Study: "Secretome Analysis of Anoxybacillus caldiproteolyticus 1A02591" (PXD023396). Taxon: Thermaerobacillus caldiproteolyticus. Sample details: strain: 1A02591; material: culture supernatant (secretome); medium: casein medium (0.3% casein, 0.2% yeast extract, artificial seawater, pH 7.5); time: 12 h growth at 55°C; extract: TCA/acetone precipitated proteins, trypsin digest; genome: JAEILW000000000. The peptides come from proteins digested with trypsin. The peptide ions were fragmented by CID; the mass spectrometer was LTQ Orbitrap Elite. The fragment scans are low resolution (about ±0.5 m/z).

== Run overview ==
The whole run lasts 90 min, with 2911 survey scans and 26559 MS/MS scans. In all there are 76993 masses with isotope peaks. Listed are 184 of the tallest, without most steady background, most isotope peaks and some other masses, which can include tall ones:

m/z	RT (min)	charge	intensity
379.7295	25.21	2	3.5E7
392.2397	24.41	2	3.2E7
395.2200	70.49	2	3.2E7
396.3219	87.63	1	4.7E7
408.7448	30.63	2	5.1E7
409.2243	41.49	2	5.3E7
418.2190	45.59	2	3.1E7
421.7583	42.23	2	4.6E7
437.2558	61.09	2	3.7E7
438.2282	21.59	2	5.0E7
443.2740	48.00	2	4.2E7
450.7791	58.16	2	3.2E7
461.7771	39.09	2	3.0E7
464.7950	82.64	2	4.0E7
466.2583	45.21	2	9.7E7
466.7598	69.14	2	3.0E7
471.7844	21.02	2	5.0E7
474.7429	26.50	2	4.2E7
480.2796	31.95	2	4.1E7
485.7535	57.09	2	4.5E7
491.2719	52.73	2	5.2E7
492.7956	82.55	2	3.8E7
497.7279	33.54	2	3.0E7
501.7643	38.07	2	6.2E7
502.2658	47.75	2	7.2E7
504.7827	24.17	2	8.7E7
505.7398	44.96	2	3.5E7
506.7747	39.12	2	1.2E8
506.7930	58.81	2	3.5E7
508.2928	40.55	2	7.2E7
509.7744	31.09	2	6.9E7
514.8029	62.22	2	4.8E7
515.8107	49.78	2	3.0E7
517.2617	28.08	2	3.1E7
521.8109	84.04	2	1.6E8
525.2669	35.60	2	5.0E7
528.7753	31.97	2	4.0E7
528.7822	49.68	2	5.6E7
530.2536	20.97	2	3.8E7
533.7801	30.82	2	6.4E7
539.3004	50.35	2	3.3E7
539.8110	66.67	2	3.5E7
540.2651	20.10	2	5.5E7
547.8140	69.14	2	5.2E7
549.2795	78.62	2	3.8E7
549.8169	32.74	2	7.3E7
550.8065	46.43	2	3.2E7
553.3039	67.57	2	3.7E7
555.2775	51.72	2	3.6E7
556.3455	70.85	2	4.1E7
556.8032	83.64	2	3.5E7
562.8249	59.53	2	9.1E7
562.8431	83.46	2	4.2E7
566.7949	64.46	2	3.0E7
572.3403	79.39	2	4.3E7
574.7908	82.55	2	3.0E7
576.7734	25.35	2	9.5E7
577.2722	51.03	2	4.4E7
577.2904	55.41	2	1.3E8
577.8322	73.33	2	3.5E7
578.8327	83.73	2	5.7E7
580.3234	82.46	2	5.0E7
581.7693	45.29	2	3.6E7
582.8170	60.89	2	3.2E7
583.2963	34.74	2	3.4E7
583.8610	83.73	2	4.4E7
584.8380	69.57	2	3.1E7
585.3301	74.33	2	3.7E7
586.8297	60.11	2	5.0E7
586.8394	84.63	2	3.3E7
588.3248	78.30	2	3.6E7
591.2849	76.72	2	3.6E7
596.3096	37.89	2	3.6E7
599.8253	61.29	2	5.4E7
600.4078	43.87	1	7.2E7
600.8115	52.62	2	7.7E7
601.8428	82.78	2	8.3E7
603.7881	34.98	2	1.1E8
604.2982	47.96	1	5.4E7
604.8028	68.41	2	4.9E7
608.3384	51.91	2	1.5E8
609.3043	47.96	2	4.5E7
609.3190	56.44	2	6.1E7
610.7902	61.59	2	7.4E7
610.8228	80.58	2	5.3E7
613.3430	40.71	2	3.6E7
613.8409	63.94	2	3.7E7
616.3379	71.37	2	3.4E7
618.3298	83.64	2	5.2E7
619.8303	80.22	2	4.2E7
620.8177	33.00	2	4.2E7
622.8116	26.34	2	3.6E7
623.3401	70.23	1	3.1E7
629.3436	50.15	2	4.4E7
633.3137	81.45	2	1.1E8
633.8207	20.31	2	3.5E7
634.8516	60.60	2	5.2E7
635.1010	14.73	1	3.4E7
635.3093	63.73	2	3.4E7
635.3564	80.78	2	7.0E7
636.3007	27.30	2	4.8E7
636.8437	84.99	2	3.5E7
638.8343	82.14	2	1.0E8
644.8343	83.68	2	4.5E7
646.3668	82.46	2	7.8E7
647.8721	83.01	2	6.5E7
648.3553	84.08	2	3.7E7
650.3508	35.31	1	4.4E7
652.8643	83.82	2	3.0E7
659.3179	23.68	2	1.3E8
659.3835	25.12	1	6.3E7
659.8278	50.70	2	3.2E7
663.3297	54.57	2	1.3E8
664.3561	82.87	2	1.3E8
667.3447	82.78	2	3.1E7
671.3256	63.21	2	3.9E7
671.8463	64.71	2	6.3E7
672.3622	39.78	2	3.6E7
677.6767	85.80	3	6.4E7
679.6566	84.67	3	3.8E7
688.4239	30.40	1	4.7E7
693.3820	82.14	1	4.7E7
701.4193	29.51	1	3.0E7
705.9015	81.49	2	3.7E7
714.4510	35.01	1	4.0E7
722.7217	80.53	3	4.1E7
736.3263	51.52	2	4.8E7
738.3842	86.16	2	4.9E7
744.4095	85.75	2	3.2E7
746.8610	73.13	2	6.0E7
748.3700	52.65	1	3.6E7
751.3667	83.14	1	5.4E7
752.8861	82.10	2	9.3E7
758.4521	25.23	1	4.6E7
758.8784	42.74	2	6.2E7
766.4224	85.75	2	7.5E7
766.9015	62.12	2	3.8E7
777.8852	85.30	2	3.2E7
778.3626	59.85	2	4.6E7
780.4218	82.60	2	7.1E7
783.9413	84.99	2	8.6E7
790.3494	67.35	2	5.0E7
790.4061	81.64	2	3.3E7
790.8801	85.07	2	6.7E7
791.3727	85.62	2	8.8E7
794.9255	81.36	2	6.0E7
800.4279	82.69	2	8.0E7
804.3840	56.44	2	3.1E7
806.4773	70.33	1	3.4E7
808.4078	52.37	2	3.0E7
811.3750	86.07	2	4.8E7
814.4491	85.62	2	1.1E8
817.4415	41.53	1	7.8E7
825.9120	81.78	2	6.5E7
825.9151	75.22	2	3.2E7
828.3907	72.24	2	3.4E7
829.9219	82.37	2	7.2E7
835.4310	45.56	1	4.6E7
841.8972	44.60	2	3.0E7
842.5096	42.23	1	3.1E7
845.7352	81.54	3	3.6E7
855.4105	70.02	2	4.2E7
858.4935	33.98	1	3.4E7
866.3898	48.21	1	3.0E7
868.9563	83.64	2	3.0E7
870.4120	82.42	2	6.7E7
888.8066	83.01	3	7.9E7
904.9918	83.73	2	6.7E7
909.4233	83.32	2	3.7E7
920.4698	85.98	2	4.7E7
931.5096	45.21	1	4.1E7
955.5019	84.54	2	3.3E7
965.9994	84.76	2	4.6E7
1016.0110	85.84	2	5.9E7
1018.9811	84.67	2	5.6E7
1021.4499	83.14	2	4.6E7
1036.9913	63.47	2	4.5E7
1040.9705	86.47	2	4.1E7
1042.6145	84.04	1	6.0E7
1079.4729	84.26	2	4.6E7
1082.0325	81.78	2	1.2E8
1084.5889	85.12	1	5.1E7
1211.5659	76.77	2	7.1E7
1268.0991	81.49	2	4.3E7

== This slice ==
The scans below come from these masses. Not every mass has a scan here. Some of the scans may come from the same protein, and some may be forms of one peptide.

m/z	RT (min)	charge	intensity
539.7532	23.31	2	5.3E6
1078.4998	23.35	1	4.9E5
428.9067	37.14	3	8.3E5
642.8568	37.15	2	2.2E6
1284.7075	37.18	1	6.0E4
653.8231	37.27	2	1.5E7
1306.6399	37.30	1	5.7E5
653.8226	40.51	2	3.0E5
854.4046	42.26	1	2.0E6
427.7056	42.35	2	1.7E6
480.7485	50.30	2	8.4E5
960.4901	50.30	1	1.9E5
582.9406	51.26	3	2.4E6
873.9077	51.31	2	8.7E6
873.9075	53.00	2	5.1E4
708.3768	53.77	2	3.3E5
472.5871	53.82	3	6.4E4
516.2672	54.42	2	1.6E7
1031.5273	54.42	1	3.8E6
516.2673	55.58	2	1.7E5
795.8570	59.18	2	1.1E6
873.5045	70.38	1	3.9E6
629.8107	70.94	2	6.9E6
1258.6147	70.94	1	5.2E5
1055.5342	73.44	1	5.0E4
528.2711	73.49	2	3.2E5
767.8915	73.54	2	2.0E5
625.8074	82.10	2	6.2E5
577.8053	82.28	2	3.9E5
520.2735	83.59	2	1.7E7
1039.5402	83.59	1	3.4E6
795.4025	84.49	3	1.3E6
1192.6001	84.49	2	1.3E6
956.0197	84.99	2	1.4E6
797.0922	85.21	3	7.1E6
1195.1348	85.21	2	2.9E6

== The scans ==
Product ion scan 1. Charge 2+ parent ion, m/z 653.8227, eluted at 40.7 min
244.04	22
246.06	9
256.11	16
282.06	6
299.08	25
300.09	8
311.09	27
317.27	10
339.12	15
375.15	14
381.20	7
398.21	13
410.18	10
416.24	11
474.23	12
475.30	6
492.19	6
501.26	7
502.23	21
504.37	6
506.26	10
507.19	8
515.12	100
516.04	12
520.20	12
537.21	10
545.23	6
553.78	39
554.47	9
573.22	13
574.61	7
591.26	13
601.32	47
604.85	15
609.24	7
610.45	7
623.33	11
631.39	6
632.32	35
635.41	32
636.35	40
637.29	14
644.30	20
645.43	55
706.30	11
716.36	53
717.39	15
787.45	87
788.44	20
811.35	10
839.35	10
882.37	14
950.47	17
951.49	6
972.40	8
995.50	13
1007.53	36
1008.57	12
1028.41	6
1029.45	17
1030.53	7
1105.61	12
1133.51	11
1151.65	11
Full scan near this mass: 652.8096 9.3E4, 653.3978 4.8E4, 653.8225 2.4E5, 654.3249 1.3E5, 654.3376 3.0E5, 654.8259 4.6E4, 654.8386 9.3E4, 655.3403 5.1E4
Peaks accounted for: y2 246.06, y3 317.27, y4 416.24, y6 601.32, y7 716.36, y8 787.45, y9 950.47, y10 1007.53, y10²⁺ 504.37, y11²⁺ 553.78, b5 520.20, b6 591.26, b7 706.30, y4-H2O 398.21, b3-H2O 282.06, b4-H2O 339.12, b5-H2O 502.23, b6-H2O 573.22, b10-H2O 972.40, a5 492.19, y7+i 717.39, y8+i 788.44, y9+i 951.49, y10+i 1008.57
Sequence: EAVGYAN[Deamidated]GQVAAR
Match confidence: almost certain, 99%
Competing matches: n/a
Source protein: Rv2525c-like glycoside hydrolase-like domain-containing protein (HNR31_000955, A0A7V9Z5A9, Thermaerobacillus caldiproteolyticus)

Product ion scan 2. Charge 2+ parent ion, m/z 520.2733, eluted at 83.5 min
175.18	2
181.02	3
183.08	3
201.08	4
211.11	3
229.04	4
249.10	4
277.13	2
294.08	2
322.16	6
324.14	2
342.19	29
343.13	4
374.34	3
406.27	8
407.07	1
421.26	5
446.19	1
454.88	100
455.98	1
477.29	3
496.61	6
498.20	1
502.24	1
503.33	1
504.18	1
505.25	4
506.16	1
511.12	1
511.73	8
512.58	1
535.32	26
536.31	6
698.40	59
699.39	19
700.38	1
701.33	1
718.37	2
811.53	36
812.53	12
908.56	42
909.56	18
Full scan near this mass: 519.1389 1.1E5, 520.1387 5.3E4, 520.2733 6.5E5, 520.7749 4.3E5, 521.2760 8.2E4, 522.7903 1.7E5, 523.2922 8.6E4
Peaks accounted for: y2 322.16, y3 421.26, y4 535.32, y5 698.40, y6 811.53, y6²⁺ 406.27, y7 908.56, y7²⁺ 454.88, b2 229.04, b3 342.19, b4 505.25, b6 718.37, b2-H2O 211.11, a2 201.08, a4 477.29, b4+i 506.16, y4+i 536.31, y5+i 699.39, y6+i 812.53, y7+i 909.56
Sequence: MPIYNVFR
Match confidence: almost certain, 99%
Competing matches: n/a
Source protein: Rv2525c-like glycoside hydrolase-like domain-containing protein (HNR31_000955, A0A7V9Z5A9, Thermaerobacillus caldiproteolyticus)

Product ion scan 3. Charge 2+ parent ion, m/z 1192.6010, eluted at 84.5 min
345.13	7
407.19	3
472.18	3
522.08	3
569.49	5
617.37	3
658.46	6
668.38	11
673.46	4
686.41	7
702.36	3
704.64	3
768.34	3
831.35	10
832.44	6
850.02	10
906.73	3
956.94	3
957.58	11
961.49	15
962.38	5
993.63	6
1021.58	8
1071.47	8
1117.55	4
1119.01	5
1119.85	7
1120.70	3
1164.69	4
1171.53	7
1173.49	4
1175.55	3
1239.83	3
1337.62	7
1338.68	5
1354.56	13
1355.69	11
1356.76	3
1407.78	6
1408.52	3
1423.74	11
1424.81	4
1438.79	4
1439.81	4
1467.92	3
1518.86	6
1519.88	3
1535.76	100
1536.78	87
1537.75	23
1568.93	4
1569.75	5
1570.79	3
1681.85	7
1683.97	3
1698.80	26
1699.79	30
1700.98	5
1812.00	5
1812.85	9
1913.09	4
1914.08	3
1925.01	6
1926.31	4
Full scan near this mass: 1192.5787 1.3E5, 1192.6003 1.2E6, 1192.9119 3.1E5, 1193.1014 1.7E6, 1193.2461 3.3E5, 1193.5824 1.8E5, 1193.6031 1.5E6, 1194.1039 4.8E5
Peaks accounted for: y3 345.13, y9 961.49, y10 1117.55, y12 1337.62, y13 1438.79, y14 1535.76, y14²⁺ 768.34, y15 1698.80, y15²⁺ 850.02, y16 1812.00, y17 1913.09, y17²⁺ 956.94, y18²⁺ 1021.58, y19²⁺ 1071.47, b4 472.18, b6 686.41, b12 1423.74, b17 1925.01, y15-NH3 1681.85, b6-H2O 668.38, b7-H2O 831.35, a6 658.46, b7-H2O+i 832.44, y9+i 962.38, y12+i 1338.68, b12+i 1424.81, y13+i 1439.81, y14+i 1536.78, y15+i 1699.79, y17+i 1914.08
Sequence: GWVETLYPTGYRPGLYADPTK
Match confidence: almost certain, 99%
Competing matches: n/a
Source protein: Rv2525c-like glycoside hydrolase-like domain-containing protein (HNR31_000955, A0A7V9Z5A9, Thermaerobacillus caldiproteolyticus)

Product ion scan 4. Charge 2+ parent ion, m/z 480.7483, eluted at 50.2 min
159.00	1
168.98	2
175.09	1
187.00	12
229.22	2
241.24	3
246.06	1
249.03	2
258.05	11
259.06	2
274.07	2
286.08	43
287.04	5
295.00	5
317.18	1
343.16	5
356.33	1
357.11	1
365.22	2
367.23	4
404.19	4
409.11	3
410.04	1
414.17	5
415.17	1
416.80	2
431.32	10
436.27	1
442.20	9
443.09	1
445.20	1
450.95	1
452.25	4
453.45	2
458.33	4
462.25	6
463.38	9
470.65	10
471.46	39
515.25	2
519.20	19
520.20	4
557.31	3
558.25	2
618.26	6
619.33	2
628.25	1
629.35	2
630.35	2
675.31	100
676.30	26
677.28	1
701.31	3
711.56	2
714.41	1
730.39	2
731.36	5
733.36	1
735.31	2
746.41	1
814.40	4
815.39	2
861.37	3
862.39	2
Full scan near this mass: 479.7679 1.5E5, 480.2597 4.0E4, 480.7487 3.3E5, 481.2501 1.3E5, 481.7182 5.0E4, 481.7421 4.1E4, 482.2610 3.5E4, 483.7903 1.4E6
Peaks accounted for: y4 404.19, y5 519.20, y6 618.26, y7 675.31, y8 861.37, y8²⁺ 431.32, b2 286.08, b3 343.16, b4 442.20, b5 557.31, a2 258.05, a4 414.17, parent-H2O²⁺ 471.46, b4+i 443.09, y5+i 520.20, y6+i 619.33, y7+i 676.30, y8+i 862.39
Sequence: VWGVDSAAR
Match confidence: almost certain, 99%
Competing matches: n/a
Source protein: Rv2525c-like glycoside hydrolase-like domain-containing protein (HNR31_000955, A0A7V9Z5A9, Thermaerobacillus caldiproteolyticus)

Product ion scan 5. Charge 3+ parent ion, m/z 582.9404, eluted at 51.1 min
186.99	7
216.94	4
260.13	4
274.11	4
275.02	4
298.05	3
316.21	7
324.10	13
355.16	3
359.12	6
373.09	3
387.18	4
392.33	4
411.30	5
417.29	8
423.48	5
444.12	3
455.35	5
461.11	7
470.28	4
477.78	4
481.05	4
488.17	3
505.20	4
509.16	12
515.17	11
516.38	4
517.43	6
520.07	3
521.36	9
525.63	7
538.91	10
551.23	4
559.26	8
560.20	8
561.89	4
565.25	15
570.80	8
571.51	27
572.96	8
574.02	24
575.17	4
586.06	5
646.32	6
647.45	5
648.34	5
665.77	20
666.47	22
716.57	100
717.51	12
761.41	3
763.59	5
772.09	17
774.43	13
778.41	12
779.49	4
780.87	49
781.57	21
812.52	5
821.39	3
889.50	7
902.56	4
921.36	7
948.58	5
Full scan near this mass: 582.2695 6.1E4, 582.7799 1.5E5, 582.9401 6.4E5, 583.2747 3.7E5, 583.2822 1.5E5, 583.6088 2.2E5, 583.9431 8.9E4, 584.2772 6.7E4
Peaks accounted for: y4 517.43, y7²⁺ 423.48, y8²⁺ 481.05, y10²⁺ 586.06, y11²⁺ 665.77, y12²⁺ 716.57, y13²⁺ 780.87, y13³⁺ 521.36, b3 316.21, b4 417.29, b8 902.56, y13-H2O²⁺ 772.09, b10²⁺ or b5-H2O 559.26
Sequence: DAETC[Carbamidomethyl]PIDTNLADRR
Match confidence: highly likely, 95%
Competing matches: n/a
Source protein: Rv2525c-like glycoside hydrolase-like domain-containing protein (HNR31_000955, A0A7V9Z5A9, Thermaerobacillus caldiproteolyticus)

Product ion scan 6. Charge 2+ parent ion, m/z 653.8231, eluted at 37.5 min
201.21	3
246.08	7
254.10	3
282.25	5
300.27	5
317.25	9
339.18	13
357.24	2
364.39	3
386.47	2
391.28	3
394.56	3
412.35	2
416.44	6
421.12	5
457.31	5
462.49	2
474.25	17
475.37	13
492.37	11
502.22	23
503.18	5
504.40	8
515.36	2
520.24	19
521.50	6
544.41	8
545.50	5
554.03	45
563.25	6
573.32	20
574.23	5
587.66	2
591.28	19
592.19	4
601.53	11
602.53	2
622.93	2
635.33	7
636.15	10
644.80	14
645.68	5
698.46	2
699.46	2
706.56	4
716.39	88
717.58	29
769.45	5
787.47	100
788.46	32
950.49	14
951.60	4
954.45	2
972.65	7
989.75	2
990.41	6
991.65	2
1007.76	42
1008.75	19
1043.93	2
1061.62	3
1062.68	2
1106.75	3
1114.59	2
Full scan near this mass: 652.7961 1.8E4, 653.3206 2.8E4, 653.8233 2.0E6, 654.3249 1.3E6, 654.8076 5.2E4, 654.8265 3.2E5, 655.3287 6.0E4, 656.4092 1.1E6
Same precursor as scan 1, but 3 min earlier. Shared peaks include that scan's y4, y6, y7, y8, y9, y10, y10²⁺ and y11²⁺.
Peaks accounted for: y2 246.08, y3 317.25, y4 416.44, y5 544.41, y6 601.53, y7 716.39, y8 787.47, y9 950.49, y10 1007.76, y10²⁺ 504.40, y11²⁺ 554.03, b2 201.21, b4 357.24, b5 520.24, b6 591.28, b11 1061.62, y8-H2O 769.45, b3-H2O 282.25, b4-H2O 339.18, b5-H2O 502.22, b6-H2O 573.32, b12-H2O 1114.59, a5 492.37, parent-H2O²⁺ 644.80, b5-H2O+i 503.18, b6-H2O+i 574.23, b6+i 592.19, y6+i 602.53, y7+i 717.58, y8+i 788.46, y9+i 951.60, y10+i 1008.75, b11+i 1062.68
Sequence: EAVGYAN[Deamidated]GQVAAR
Match confidence: almost certain, 99%
Competing matches: n/a
Source protein: Rv2525c-like glycoside hydrolase-like domain-containing protein (HNR31_000955, A0A7V9Z5A9, Thermaerobacillus caldiproteolyticus)

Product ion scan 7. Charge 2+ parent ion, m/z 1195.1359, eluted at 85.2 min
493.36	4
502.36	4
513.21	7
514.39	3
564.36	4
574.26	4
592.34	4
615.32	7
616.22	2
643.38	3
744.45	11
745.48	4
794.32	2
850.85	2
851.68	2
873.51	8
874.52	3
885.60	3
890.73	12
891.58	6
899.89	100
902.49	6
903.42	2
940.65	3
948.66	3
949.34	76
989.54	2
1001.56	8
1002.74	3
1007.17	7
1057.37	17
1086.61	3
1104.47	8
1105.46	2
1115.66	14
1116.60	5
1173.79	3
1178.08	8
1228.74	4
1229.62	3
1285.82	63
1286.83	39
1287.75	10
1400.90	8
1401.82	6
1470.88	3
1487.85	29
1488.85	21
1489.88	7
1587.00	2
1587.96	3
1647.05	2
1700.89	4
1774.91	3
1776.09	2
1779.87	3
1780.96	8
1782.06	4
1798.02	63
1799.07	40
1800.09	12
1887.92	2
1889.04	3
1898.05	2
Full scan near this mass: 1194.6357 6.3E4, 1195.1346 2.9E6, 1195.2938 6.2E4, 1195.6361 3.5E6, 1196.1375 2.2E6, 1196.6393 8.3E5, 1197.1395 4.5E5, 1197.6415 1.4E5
Peaks accounted for: y4 502.36, y6 744.45, y7 873.51, y8 1001.56, y9 1115.66, y10 1228.74, y11 1285.82, y11²⁺ 643.38, y12 1400.90, y13 1487.85, y14 1587.00, y15 1700.89, y16 1798.02, y16²⁺ 899.89, y17²⁺ 949.34, y19²⁺ 1057.37, b4 493.36, b5 592.34, b8 902.49, b9 989.54, b10 1104.47, b16 1774.91, b17 1887.92, y13-NH3 1470.88, y16-H2O 1779.87, y16-NH3 1780.96, y16-H2O²⁺ 890.73, b5-H2O 574.26, b10-H2O 1086.61, a5 564.36, y6+i 745.48, b8+i 903.42, y8+i 1002.74, b10+i 1105.46, y9+i 1116.60, y10+i 1229.62, y11+i 1286.83, y12+i 1401.82, y13+i 1488.85, b16+i 1776.09, y16-NH3+i 1782.06, y16+i 1799.07, b17+i 1889.04
Sequence: YLTDVPNVSDGLNKEEITLLR
Match confidence: almost certain, 99%
Competing matches: n/a
Source protein: Rv2525c-like glycoside hydrolase-like domain-containing protein (HNR31_000955, A0A7V9Z5A9, Thermaerobacillus caldiproteolyticus)

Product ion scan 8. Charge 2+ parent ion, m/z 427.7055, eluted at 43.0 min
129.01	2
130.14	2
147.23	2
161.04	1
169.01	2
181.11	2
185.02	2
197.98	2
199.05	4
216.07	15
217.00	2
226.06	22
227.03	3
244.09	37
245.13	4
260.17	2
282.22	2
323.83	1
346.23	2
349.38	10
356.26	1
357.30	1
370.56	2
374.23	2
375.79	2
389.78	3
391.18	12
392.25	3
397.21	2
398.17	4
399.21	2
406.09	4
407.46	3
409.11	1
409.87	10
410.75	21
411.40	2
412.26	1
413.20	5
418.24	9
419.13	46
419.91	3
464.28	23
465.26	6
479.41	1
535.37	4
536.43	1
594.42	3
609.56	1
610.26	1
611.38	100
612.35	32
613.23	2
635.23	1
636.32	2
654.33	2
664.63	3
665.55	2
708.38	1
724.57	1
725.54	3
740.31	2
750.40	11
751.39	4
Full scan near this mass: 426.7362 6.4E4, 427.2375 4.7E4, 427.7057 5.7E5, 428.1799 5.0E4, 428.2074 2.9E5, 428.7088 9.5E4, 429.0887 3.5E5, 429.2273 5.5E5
Peaks accounted for: y4 464.28, y5 611.38, b3 391.18, b2-H2O 226.06, a2 216.07, b2 or y2 244.09, parent-H2O²⁺ 419.13, b3+i 392.25, y4+i 465.26, y5+i 612.35
Sequence: NEFGYPK
Match confidence: almost certain, 99%
Competing matches: n/a
Source protein: Rv2525c-like glycoside hydrolase-like domain-containing protein (HNR31_000955, A0A7V9Z5A9, Thermaerobacillus caldiproteolyticus)

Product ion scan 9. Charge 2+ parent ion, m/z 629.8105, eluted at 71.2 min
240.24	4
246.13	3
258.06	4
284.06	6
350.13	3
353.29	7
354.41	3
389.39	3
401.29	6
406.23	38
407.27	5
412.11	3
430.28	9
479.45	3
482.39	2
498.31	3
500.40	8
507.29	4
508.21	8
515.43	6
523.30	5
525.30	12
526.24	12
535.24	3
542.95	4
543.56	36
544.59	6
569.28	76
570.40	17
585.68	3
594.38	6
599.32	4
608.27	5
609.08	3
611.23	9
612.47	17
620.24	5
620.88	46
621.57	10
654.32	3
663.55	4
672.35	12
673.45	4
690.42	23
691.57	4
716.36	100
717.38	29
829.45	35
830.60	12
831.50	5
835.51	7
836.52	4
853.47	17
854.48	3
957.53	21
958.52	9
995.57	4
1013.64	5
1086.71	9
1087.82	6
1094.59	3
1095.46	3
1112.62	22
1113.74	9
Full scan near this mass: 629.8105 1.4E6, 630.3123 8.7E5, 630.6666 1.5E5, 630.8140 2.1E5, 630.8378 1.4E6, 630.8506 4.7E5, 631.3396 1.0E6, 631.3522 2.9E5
Peaks accounted for: y2 246.13, y3 406.23, y4 569.28, y5 716.36, y6 829.45, y7 957.53, y7²⁺ 479.45, y8 1086.71, y9²⁺ 594.38, b4 430.28, b6 690.42, b7 853.47, b8 1013.64, b9 1112.62, b5-H2O 525.30, b5-NH3 526.24, b6-H2O 672.35, b7-H2O 835.51, b8-H2O 995.57, b9-H2O 1094.59, y8²⁺ or b5 543.56, parent-H2O²⁺ 620.88, y3+i 407.27, y4+i 570.40, b6+i 691.57, y5+i 717.38, y6+i 830.60, b7+i 854.48, y7+i 958.52, y8+i 1087.82, b9+i 1113.74
Sequence: ATEQLFYC[Carbamidomethyl]VK
Match confidence: almost certain, 99%
Competing matches: n/a
Source protein: Rv2525c-like glycoside hydrolase-like domain-containing protein (HNR31_000955, A0A7V9Z5A9, Thermaerobacillus caldiproteolyticus)

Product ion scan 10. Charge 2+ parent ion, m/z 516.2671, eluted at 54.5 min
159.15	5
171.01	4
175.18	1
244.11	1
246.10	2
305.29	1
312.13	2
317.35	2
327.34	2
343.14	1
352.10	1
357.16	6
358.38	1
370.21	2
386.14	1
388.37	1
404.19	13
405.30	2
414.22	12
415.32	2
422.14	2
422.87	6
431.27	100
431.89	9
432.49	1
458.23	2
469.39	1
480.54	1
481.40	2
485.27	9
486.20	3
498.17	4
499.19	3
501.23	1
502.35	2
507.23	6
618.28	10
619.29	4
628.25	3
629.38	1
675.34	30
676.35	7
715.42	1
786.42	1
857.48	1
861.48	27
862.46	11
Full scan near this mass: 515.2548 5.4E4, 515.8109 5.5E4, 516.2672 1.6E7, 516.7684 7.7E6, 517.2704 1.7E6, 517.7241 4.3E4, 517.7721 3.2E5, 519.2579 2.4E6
Compared with scan 4, this peptide measures about 71.04 Da heavier. The peaks in common include scan 4's y4, y6, y7, y8 and y8²⁺. Moved by the same mass: scan 4's b2 to 357.16 (b3 here), b3 to 414.22 (b4 here), b5 to 628.25 (b6 here).
Peaks accounted for: y2 246.10, y4 404.19, y6 618.28, y7 675.34, y8 861.48, y8²⁺ 431.27, b2 171.01, b3 357.16, b4 414.22, b6 628.25, a5 485.27, parent-H2O²⁺ 507.23, imm. W 159.15, y4+i 405.30, b4+i 415.32, y6+i 619.29, b6+i 629.38, y7+i 676.35, y8+i 862.46
Sequence: AVWGVDSAAR
Match confidence: almost certain, 99%
Competing matches: n/a
Source protein: Rv2525c-like glycoside hydrolase-like domain-containing protein (HNR31_000955, A0A7V9Z5A9, Thermaerobacillus caldiproteolyticus)

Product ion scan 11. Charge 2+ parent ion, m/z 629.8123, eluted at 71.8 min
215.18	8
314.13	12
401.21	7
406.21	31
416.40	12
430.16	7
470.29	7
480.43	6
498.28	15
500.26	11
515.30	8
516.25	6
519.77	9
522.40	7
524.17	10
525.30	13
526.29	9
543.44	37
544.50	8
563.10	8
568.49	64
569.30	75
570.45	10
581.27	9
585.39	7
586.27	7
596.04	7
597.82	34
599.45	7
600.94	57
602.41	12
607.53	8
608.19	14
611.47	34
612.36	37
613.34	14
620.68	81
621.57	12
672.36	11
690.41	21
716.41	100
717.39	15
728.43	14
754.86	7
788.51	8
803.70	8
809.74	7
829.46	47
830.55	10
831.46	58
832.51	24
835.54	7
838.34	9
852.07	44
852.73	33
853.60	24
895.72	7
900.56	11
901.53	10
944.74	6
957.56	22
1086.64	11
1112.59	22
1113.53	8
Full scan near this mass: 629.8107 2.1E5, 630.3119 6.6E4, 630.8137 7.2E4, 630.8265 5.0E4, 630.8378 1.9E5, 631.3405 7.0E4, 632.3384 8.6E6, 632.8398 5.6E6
Same precursor as scan 9. Shared peaks include scan 9's b6, b9, y3, y4, y5, y6, y7 and y8.
Peaks accounted for: y3 406.21, y4 569.30, y5 716.41, y6 829.46, y7 957.56, y8 1086.64, b4 430.16, b5 543.44, b6 690.41, b9 1112.59, y9-H2O²⁺ 585.39, b5-H2O 525.30, b6-H2O 672.36, b7-H2O 835.54, a5 515.30, parent-H2O²⁺ 620.68, b5+i 544.50, y4+i 570.45, y5+i 717.39, y6+i 830.55, b9+i 1113.53
Sequence: ATEQLFYC[Carbamidomethyl]VK
Match confidence: almost certain, 99%
Competing matches: n/a
Source protein: Rv2525c-like glycoside hydrolase-like domain-containing protein (HNR31_000955, A0A7V9Z5A9, Thermaerobacillus caldiproteolyticus)

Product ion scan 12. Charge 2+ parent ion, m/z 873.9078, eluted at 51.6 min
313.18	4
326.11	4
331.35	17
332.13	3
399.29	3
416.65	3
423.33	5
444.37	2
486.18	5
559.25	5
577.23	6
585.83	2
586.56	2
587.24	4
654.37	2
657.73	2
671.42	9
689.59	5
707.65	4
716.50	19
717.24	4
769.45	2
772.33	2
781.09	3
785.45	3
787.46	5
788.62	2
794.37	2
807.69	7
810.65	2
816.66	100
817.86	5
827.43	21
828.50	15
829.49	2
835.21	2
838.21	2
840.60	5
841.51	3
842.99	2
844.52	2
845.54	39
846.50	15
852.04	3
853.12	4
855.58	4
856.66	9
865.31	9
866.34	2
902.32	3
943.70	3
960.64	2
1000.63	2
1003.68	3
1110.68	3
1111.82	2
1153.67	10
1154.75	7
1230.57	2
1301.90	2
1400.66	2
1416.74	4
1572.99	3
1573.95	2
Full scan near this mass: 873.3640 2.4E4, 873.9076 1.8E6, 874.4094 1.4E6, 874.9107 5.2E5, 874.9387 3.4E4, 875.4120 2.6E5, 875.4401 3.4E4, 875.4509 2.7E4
The same neutral mass as scan 5, at another charge and at about the same time. Shared peaks include that scan's b8, y7²⁺, y10²⁺, y12²⁺ and y13²⁺.
Peaks accounted for: y2 331.35, y7 845.54, y7²⁺ 423.33, y8 960.64, y10²⁺ 585.83, y12²⁺ 716.50, y13²⁺ 781.09, y14²⁺ 816.66, b5 577.23, b7 787.46, b8 902.32, b11 1230.57, b13 1416.74, y7-H2O 827.43, y10-NH3 1153.67, b4-H2O 399.29, b5-H2O 559.25, b7-H2O 769.45, parent-H2O²⁺ 865.31, b7+i 788.62, y7+i 846.50, y10-NH3+i 1154.75
Sequence: DAETC[Carbamidomethyl]PIDTNLADRR
Match confidence: almost certain, 99%
Competing matches: n/a
Source protein: Rv2525c-like glycoside hydrolase-like domain-containing protein (HNR31_000955, A0A7V9Z5A9, Thermaerobacillus caldiproteolyticus)

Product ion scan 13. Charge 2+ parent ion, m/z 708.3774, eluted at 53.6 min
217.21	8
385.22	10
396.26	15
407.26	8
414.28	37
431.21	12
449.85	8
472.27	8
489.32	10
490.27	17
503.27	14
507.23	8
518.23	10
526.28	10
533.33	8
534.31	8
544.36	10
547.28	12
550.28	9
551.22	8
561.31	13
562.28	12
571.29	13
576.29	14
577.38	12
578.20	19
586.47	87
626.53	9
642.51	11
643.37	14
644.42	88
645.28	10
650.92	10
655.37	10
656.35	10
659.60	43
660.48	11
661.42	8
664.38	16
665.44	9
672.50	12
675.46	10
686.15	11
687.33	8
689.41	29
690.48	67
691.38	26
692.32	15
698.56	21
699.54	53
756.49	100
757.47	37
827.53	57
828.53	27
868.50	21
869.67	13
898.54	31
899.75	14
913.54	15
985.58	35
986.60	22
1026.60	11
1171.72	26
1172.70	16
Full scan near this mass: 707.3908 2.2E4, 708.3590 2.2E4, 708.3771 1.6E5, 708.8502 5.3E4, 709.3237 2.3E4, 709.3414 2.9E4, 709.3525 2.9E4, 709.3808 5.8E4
Peaks accounted for: y5 503.27, y6 659.60, y7 756.49, y8 827.53, y8²⁺ 414.28, y9 898.54, y9²⁺ 449.85, y10 985.58, y11 1171.72, y11²⁺ 586.47, b3 431.21, b4 518.23, b8 913.54, b5-H2O 571.29, a2 217.21, a4 490.27, a5 561.31, parent-H2O²⁺ 699.54, y6+i 660.48, y8+i 828.53, y10+i 986.60, y11+i 1172.70
Sequence: MIWSAAPRPGTTK
Match confidence: almost certain, 99%
Competing matches: n/a
Source protein: Rv2525c-like glycoside hydrolase-like domain-containing protein (HNR31_000955, A0A7V9Z5A9, Thermaerobacillus caldiproteolyticus)

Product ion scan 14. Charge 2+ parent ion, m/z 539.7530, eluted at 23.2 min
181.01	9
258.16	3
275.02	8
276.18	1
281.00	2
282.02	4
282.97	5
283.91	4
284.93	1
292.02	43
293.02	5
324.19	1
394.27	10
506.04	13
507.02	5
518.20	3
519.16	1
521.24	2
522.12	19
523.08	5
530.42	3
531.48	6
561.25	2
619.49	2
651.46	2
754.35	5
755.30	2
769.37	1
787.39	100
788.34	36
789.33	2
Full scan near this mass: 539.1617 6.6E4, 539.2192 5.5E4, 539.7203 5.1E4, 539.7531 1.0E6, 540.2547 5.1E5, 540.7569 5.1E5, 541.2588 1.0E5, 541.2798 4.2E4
Peaks accounted for: y4 518.20, y7 787.39, y7²⁺ 394.27, b2 292.02, b5 561.25, y7-H2O 769.37, b2-NH3 275.02, b7-H2O 754.35, y4+i 519.16, y7+i 788.34
Sequence: YQPATPNC[Carbamidomethyl]K
Match confidence: highly likely, 90%
Competing matches: n/a
Source protein: Rv2525c-like glycoside hydrolase-like domain-containing protein (HNR31_000955, A0A7V9Z5A9, Thermaerobacillus caldiproteolyticus)

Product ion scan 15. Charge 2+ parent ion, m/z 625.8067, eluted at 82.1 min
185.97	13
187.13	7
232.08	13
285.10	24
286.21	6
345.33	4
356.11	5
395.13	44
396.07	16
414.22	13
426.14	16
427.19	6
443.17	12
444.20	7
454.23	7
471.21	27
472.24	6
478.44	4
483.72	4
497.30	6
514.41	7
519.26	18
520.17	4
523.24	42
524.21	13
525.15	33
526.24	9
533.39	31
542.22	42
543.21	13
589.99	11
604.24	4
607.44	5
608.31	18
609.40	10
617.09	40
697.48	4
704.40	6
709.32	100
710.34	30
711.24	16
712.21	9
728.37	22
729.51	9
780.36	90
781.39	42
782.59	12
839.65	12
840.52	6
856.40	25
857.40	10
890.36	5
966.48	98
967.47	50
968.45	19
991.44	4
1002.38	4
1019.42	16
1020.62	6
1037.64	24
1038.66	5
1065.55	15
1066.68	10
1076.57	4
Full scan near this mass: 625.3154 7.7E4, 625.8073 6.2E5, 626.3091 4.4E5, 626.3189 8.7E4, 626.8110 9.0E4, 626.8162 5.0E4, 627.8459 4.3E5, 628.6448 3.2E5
Peaks accounted for: y2 232.08, y3 395.13, y4 523.24, y5 709.32, y6 780.36, y7 966.48, y7²⁺ 483.72, y8 1065.55, y8²⁺ 533.39, b2 185.97, b3 285.10, b4 471.21, b5 542.22, b6 728.37, b7 856.40, b8 1019.42, b9 1076.57, b4-NH3 454.23, b8-NH3 1002.38, a4 443.17, a8 991.44, parent-H2O²⁺ 617.09, y3+i 396.07, b4+i 472.24, b5+i 543.21, y5+i 710.34, b6+i 729.51, y6+i 781.39, b7+i 857.40, y7+i 967.47, b8+i 1020.62, y8+i 1066.68
Sequence: ANVWAWQYGR
Match confidence: almost certain, 99%
Competing matches: n/a
Source protein: Rv2525c-like glycoside hydrolase-like domain-containing protein (HNR31_000955, A0A7V9Z5A9, Thermaerobacillus caldiproteolyticus)

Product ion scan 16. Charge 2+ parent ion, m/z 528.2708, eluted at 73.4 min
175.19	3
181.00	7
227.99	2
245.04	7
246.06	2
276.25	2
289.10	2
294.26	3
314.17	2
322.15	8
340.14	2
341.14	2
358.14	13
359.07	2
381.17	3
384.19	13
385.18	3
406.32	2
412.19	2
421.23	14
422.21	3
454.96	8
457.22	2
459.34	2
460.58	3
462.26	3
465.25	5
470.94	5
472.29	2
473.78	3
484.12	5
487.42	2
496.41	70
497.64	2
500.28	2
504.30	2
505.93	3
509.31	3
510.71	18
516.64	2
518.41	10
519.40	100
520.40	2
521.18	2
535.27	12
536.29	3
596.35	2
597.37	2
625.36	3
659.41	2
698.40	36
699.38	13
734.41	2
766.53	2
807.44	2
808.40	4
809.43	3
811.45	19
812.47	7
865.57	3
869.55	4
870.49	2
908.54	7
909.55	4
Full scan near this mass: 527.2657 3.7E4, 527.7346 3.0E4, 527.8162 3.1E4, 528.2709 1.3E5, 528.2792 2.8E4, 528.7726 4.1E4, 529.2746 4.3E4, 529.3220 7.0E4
Relative to scan 2, this peptide measures about 16.00 Da heavier. Recurring here: scan 2's y2, y3, y4, y5, y6, y7 and y7²⁺. Moved by the same mass: that scan's b2 to 245.04, b3 to 358.14, b6 to 734.41.
Peaks accounted for: y1 175.19, y2 322.15, y3 421.23, y4 535.27, y5 698.40, y6 811.45, y7 908.54, y7²⁺ 454.96, b2 245.04, b3 358.14, b6 734.41, parent-H2O²⁺ 519.40, b3+i 359.07, y3+i 422.21, y4+i 536.29, y5+i 699.38, y6+i 812.47, y7+i 909.55
Sequence: M[Oxidation]PIYNVFR
Match confidence: almost certain, 99%
Competing matches: n/a
Source protein: Rv2525c-like glycoside hydrolase-like domain-containing protein (HNR31_000955, A0A7V9Z5A9, Thermaerobacillus caldiproteolyticus)

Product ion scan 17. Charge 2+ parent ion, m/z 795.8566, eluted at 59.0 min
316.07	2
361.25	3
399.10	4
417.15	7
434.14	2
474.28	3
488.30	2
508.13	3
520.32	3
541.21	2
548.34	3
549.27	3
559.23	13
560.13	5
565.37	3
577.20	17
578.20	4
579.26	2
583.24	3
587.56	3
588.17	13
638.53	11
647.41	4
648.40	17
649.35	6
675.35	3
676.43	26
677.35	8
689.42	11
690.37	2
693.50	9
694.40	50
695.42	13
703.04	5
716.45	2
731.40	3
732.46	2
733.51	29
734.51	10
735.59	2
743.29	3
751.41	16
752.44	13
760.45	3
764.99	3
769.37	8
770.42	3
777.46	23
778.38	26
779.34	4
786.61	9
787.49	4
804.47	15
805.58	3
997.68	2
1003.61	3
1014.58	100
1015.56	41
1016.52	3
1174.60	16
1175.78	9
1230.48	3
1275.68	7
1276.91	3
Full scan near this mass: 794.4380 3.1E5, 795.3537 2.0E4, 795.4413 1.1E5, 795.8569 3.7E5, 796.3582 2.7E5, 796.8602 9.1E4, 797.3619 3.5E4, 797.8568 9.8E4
Against scan 5, this peptide measures about 156.10 Da lighter. The peaks in common include scan 5's b3 and b4. Shifted by that mass, divided by the ion's charge: that scan's y4 to 361.25 (y3 here), y12²⁺ to 638.53 (y11²⁺ here), y13²⁺ to 703.04 (y12²⁺ here).
Peaks accounted for: y3 361.25, y4 474.28, y6 689.42, y7 804.47, y9 1014.58, y10 1174.60, y11 1275.68, y11²⁺ 638.53, y12²⁺ 703.04, b3 316.07, b4 417.15, b5 577.20, b11 1230.48, b5-H2O 559.23, b7-H2O 769.37, a5 549.27, y10²⁺ or y5 588.17, b5-H2O+i 560.13, b5+i 578.20, y6+i 690.37, b7-H2O+i 770.42, y7+i 805.58, y9+i 1015.56, y10+i 1175.78
Sequence: DAETC[Carbamidomethyl]PIDTNLADR
Match confidence: almost certain, 99%
Competing matches: n/a
Source protein: Rv2525c-like glycoside hydrolase-like domain-containing protein (HNR31_000955, A0A7V9Z5A9, Thermaerobacillus caldiproteolyticus)

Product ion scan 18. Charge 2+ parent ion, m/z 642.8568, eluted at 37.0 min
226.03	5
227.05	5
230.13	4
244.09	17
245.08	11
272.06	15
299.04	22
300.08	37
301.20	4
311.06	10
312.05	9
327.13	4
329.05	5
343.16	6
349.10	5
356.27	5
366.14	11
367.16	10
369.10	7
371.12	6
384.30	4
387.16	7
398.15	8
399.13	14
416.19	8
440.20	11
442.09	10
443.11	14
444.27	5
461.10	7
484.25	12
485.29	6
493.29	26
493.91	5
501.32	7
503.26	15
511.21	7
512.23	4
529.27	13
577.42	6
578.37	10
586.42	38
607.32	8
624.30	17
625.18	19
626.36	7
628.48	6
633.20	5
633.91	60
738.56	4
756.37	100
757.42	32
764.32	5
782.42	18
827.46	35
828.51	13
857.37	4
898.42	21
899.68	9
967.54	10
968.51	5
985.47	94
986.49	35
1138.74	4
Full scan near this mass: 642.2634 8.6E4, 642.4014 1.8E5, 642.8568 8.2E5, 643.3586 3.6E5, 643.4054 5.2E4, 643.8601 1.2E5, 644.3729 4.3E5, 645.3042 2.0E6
Compared with scan 13, the neutral mass is about 131.04 Da lighter. Recurring here: scan 13's y5, y7, y8, y9, y10 and y11²⁺. Moved by the same mass: that scan's b3 to 300.08 (b2 here), b4 to 387.16 (b3 here), b8 to 782.42 (b7 here).
Peaks accounted for: y3 349.10, y5 503.26, y7 756.37, y8 827.46, y9 898.42, y10 985.47, y10²⁺ 493.29, y11²⁺ 586.42, b2 300.08, b3 387.16, b5 529.27, b7 782.42, y2-H2O 230.13, y10-H2O 967.54, y10-H2O²⁺ 484.25, b3-H2O 369.10, b4-H2O 440.20, b5-H2O 511.21, b7-H2O 764.32, a2 272.06, a5 501.32, parent-H2O²⁺ 633.91, y7+i 757.42, y8+i 828.51, y10+i 986.49
Sequence: IWSAAPRPGTTK
Match confidence: almost certain, 99%
Competing matches: n/a
Source protein: Rv2525c-like glycoside hydrolase-like domain-containing protein (HNR31_000955, A0A7V9Z5A9, Thermaerobacillus caldiproteolyticus)

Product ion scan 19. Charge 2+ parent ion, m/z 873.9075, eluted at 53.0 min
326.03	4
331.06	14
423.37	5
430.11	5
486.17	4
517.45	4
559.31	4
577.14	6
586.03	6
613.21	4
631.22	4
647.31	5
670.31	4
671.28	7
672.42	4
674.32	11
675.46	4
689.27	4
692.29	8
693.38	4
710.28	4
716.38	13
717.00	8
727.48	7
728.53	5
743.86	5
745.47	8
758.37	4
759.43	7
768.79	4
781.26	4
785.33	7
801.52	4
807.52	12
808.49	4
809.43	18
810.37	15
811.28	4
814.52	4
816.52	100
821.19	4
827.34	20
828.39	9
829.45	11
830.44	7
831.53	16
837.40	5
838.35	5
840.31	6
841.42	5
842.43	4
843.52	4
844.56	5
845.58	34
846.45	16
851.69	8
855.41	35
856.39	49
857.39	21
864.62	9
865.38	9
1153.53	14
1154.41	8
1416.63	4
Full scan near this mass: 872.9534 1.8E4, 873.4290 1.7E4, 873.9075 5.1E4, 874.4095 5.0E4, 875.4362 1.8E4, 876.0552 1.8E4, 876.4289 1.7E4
The same precursor as scan 12. Shared peaks include that scan's b13, y2, y7, y7²⁺, y10²⁺, y12²⁺ and y14²⁺.
Peaks accounted for: y2 331.06, y4 517.45, y7 845.58, y7²⁺ 423.37, y10²⁺ 586.03, y12²⁺ 716.38, y14²⁺ 816.52, b6 674.32, b13 1416.63, y6-NH3 727.48, y10-NH3 1153.53, y14-H2O²⁺ 807.52, b5-H2O 559.31, a7 759.43, parent-H2O²⁺ 864.62, b6+i 675.46, y7+i 846.45, y10-NH3+i 1154.41
Sequence: DAETC[Carbamidomethyl]PIDTNLADRR
Match confidence: highly likely, 95%
Competing matches: n/a
Source protein: Rv2525c-like glycoside hydrolase-like domain-containing protein (HNR31_000955, A0A7V9Z5A9, Thermaerobacillus caldiproteolyticus)

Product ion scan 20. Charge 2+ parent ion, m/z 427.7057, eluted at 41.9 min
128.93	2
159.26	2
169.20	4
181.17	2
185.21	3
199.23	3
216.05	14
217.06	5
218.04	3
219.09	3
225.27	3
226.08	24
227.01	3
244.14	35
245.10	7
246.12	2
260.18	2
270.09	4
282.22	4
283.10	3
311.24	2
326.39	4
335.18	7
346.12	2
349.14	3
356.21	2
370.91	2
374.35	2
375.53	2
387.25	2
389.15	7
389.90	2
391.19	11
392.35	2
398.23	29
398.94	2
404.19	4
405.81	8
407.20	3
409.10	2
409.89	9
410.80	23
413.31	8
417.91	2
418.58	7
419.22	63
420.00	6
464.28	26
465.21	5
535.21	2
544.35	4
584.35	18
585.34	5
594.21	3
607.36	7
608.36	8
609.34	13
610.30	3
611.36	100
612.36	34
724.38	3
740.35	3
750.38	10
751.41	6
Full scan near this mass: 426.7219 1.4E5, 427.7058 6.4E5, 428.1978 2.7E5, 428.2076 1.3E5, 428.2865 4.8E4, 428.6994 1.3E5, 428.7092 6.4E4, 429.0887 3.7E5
Same precursor as scan 8. The peaks in common include scan 8's b3, y4 and y5.
Peaks accounted for: y3 407.20, y4 464.28, y5 611.36, y6 740.35, b3 391.19, b2-H2O 226.08, b5-NH3 594.21, a2 216.05, b2 or y2 244.14, b3+i 392.35, y4+i 465.21, y5+i 612.36
Sequence: NEFGYPK
Match confidence: highly likely, 95%
Competing matches: n/a
Source protein: Rv2525c-like glycoside hydrolase-like domain-containing protein (HNR31_000955, A0A7V9Z5A9, Thermaerobacillus caldiproteolyticus)

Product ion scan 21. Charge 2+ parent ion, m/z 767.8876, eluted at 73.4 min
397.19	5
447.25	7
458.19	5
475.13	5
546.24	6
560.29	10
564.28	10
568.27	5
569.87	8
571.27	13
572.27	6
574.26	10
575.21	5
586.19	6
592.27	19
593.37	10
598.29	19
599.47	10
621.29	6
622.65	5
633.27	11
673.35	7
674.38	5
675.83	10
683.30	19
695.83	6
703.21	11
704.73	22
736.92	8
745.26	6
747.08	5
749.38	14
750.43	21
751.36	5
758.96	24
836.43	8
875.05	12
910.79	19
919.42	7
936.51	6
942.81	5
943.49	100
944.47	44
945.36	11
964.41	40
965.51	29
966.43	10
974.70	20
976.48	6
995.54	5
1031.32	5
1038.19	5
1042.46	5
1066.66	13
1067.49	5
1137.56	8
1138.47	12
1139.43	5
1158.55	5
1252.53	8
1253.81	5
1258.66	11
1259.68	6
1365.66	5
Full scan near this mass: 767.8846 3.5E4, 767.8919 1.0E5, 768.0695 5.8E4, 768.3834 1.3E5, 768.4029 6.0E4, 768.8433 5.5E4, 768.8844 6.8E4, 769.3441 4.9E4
Compared with scan 7, this peptide measures about 854.50 Da lighter. Shared peaks include scan 7's b5. Shifted by that mass: that scan's y12 to 546.24 (y5 here), y13 to 633.27 (y6 here), y16 to 943.49 (y9 here).
Peaks accounted for: y5 546.24, y6 633.27, y9 943.49, y10 1042.46, y12 1258.66, b5 592.27, b4-H2O 475.13, b5-H2O 574.26, a5 564.28, parent-H2O²⁺ 758.96, b5-H2O+i 575.21, y9+i 944.47, y12+i 1259.68
Sequence: YLTDVPNVSDGLNK
Match confidence: about even, 60%
Competing matches: something else (about even, 40%)
Source protein: Rv2525c-like glycoside hydrolase-like domain-containing protein (HNR31_000955, A0A7V9Z5A9, Thermaerobacillus caldiproteolyticus), if the peptide is right

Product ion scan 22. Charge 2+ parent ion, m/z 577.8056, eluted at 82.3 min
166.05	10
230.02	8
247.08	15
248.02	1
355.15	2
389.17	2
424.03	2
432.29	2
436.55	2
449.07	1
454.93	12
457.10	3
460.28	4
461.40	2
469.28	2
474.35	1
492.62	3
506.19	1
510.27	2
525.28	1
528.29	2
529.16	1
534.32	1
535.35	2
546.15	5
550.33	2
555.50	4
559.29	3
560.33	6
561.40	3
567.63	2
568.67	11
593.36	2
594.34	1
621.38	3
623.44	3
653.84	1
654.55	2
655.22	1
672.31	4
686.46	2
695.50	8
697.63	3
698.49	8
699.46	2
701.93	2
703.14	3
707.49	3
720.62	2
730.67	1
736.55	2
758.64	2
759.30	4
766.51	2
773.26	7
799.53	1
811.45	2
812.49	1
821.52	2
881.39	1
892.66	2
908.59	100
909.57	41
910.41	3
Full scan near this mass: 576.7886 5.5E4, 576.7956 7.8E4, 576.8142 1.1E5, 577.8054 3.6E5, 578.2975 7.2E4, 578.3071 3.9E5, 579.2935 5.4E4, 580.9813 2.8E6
Compared with scan 16, the neutral mass is about 99.07 Da heavier. The peaks in common include that scan's y4, y5, y7 and y7²⁺. Moved by the same mass: that scan's b3 to 457.10 (b4 here).
Peaks accounted for: y4 535.35, y5 698.49, y7 908.59, y7²⁺ 454.93, y8²⁺ 528.29, b2 247.08, b4 457.10, parent-H2O²⁺ 568.67, y5+i 699.46, y7+i 909.57
Sequence: VM[Oxidation]PIYNVFR
Match confidence: more likely than not, 70%
Competing matches: something else (less likely, 30%)
Source protein: Rv2525c-like glycoside hydrolase-like domain-containing protein (HNR31_000955, A0A7V9Z5A9, Thermaerobacillus caldiproteolyticus), if the peptide is right

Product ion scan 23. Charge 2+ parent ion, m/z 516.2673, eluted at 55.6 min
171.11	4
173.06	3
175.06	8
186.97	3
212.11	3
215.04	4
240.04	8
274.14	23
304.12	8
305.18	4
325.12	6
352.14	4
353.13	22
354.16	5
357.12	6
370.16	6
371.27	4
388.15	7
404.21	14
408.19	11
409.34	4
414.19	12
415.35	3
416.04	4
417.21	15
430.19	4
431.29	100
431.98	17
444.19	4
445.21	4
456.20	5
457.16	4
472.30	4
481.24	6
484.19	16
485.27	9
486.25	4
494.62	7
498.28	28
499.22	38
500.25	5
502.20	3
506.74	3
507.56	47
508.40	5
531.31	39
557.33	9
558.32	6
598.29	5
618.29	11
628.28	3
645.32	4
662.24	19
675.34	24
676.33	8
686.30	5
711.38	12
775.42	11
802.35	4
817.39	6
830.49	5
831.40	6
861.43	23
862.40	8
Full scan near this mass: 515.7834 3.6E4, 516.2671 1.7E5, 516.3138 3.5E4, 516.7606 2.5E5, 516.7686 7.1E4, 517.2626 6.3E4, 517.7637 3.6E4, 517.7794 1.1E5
The same precursor as scan 10. Recurring here: that scan's b3, b4, b6, y4, y6, y7, y8 and y8²⁺.
Peaks accounted for: y1 175.06, y4 404.21, y6 618.29, y7 675.34, y8 861.43, y8²⁺ 431.29, b2 171.11, b3 357.12, b4 414.19, b6 628.28, y5-NH3 502.20, parent-H2O²⁺ 507.56, b4+i 415.35, y7+i 676.33, y8+i 862.40
Sequence: AVWGVDSAAR
Match confidence: almost certain, 99%
Competing matches: n/a
Source protein: Rv2525c-like glycoside hydrolase-like domain-containing protein (HNR31_000955, A0A7V9Z5A9, Thermaerobacillus caldiproteolyticus)

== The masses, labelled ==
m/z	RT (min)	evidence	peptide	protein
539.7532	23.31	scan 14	YQPATPNC[Carbamidomethyl]K	Rv2525c-like glycoside hydrolase-like domain-containing protein (A0A7V9Z5A9)
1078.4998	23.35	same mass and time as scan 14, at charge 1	YQPATPNC[Carbamidomethyl]K	Rv2525c-like glycoside hydrolase-like domain-containing protein (A0A7V9Z5A9)
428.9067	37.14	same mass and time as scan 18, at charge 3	IWSAAPRPGTTK	Rv2525c-like glycoside hydrolase-like domain-containing protein (A0A7V9Z5A9)
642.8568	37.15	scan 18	IWSAAPRPGTTK	Rv2525c-like glycoside hydrolase-like domain-containing protein (A0A7V9Z5A9)
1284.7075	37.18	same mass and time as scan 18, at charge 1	IWSAAPRPGTTK	Rv2525c-like glycoside hydrolase-like domain-containing protein (A0A7V9Z5A9)
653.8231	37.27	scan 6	EAVGYAN[Deamidated]GQVAAR	Rv2525c-like glycoside hydrolase-like domain-containing protein (A0A7V9Z5A9)
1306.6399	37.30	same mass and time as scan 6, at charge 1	EAVGYAN[Deamidated]GQVAAR	Rv2525c-like glycoside hydrolase-like domain-containing protein (A0A7V9Z5A9)
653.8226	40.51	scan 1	EAVGYAN[Deamidated]GQVAAR	Rv2525c-like glycoside hydrolase-like domain-containing protein (A0A7V9Z5A9)
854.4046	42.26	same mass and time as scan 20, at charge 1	NEFGYPK	Rv2525c-like glycoside hydrolase-like domain-containing protein (A0A7V9Z5A9)
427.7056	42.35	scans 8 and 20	NEFGYPK	Rv2525c-like glycoside hydrolase-like domain-containing protein (A0A7V9Z5A9)
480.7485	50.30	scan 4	VWGVDSAAR	Rv2525c-like glycoside hydrolase-like domain-containing protein (A0A7V9Z5A9)
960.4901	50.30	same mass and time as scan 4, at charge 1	VWGVDSAAR	Rv2525c-like glycoside hydrolase-like domain-containing protein (A0A7V9Z5A9)
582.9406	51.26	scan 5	DAETC[Carbamidomethyl]PIDTNLADRR	Rv2525c-like glycoside hydrolase-like domain-containing protein (A0A7V9Z5A9)
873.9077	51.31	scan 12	DAETC[Carbamidomethyl]PIDTNLADRR	Rv2525c-like glycoside hydrolase-like domain-containing protein (A0A7V9Z5A9)
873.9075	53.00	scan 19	DAETC[Carbamidomethyl]PIDTNLADRR	Rv2525c-like glycoside hydrolase-like domain-containing protein (A0A7V9Z5A9)
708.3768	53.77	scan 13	MIWSAAPRPGTTK	Rv2525c-like glycoside hydrolase-like domain-containing protein (A0A7V9Z5A9)
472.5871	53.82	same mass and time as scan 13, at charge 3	MIWSAAPRPGTTK	Rv2525c-like glycoside hydrolase-like domain-containing protein (A0A7V9Z5A9)
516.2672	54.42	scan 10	AVWGVDSAAR	Rv2525c-like glycoside hydrolase-like domain-containing protein (A0A7V9Z5A9)
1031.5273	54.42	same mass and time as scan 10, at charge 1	AVWGVDSAAR	Rv2525c-like glycoside hydrolase-like domain-containing protein (A0A7V9Z5A9)
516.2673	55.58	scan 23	AVWGVDSAAR	Rv2525c-like glycoside hydrolase-like domain-containing protein (A0A7V9Z5A9)
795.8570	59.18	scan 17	DAETC[Carbamidomethyl]PIDTNLADR	Rv2525c-like glycoside hydrolase-like domain-containing protein (A0A7V9Z5A9)
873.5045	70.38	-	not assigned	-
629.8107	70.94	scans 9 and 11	ATEQLFYC[Carbamidomethyl]VK	Rv2525c-like glycoside hydrolase-like domain-containing protein (A0A7V9Z5A9)
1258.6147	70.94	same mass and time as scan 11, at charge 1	ATEQLFYC[Carbamidomethyl]VK	Rv2525c-like glycoside hydrolase-like domain-containing protein (A0A7V9Z5A9)
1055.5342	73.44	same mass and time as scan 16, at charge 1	M[Oxidation]PIYNVFR	Rv2525c-like glycoside hydrolase-like domain-containing protein (A0A7V9Z5A9)
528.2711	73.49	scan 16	M[Oxidation]PIYNVFR	Rv2525c-like glycoside hydrolase-like domain-containing protein (A0A7V9Z5A9)
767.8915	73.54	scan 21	YLTDVPNVSDGLNK (uncertain)	Rv2525c-like glycoside hydrolase-like domain-containing protein (A0A7V9Z5A9), if the peptide is right
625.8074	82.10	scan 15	ANVWAWQYGR	Rv2525c-like glycoside hydrolase-like domain-containing protein (A0A7V9Z5A9)
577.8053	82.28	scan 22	VM[Oxidation]PIYNVFR (uncertain)	Rv2525c-like glycoside hydrolase-like domain-containing protein (A0A7V9Z5A9), if the peptide is right
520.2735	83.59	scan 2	MPIYNVFR	Rv2525c-like glycoside hydrolase-like domain-containing protein (A0A7V9Z5A9)
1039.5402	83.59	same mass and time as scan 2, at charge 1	MPIYNVFR	Rv2525c-like glycoside hydrolase-like domain-containing protein (A0A7V9Z5A9)
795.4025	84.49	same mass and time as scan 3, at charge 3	GWVETLYPTGYRPGLYADPTK	Rv2525c-like glycoside hydrolase-like domain-containing protein (A0A7V9Z5A9)
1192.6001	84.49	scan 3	GWVETLYPTGYRPGLYADPTK	Rv2525c-like glycoside hydrolase-like domain-containing protein (A0A7V9Z5A9)
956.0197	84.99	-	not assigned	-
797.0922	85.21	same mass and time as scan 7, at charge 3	YLTDVPNVSDGLNKEEITLLR	Rv2525c-like glycoside hydrolase-like domain-containing protein (A0A7V9Z5A9)
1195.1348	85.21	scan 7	YLTDVPNVSDGLNKEEITLLR	Rv2525c-like glycoside hydrolase-like domain-containing protein (A0A7V9Z5A9)

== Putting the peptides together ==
- Scans 1, 2, 3, 4, 5, 6, 7, 8, 9, 10, 11, 12, 13, 14, 15, 16, 17, 18, 19, 20 and 23: 14 peptides of Rv2525c-like glycoside hydrolase-like domain-containing protein (HNR31_000955, A0A7V9Z5A9, Thermaerobacillus caldiproteolyticus). These scans cover residues 4-30, 35-55, 62-82, 116-136, 158-170 and 177-210 of its 216 residues. Scans 21 and 22 may belong here too.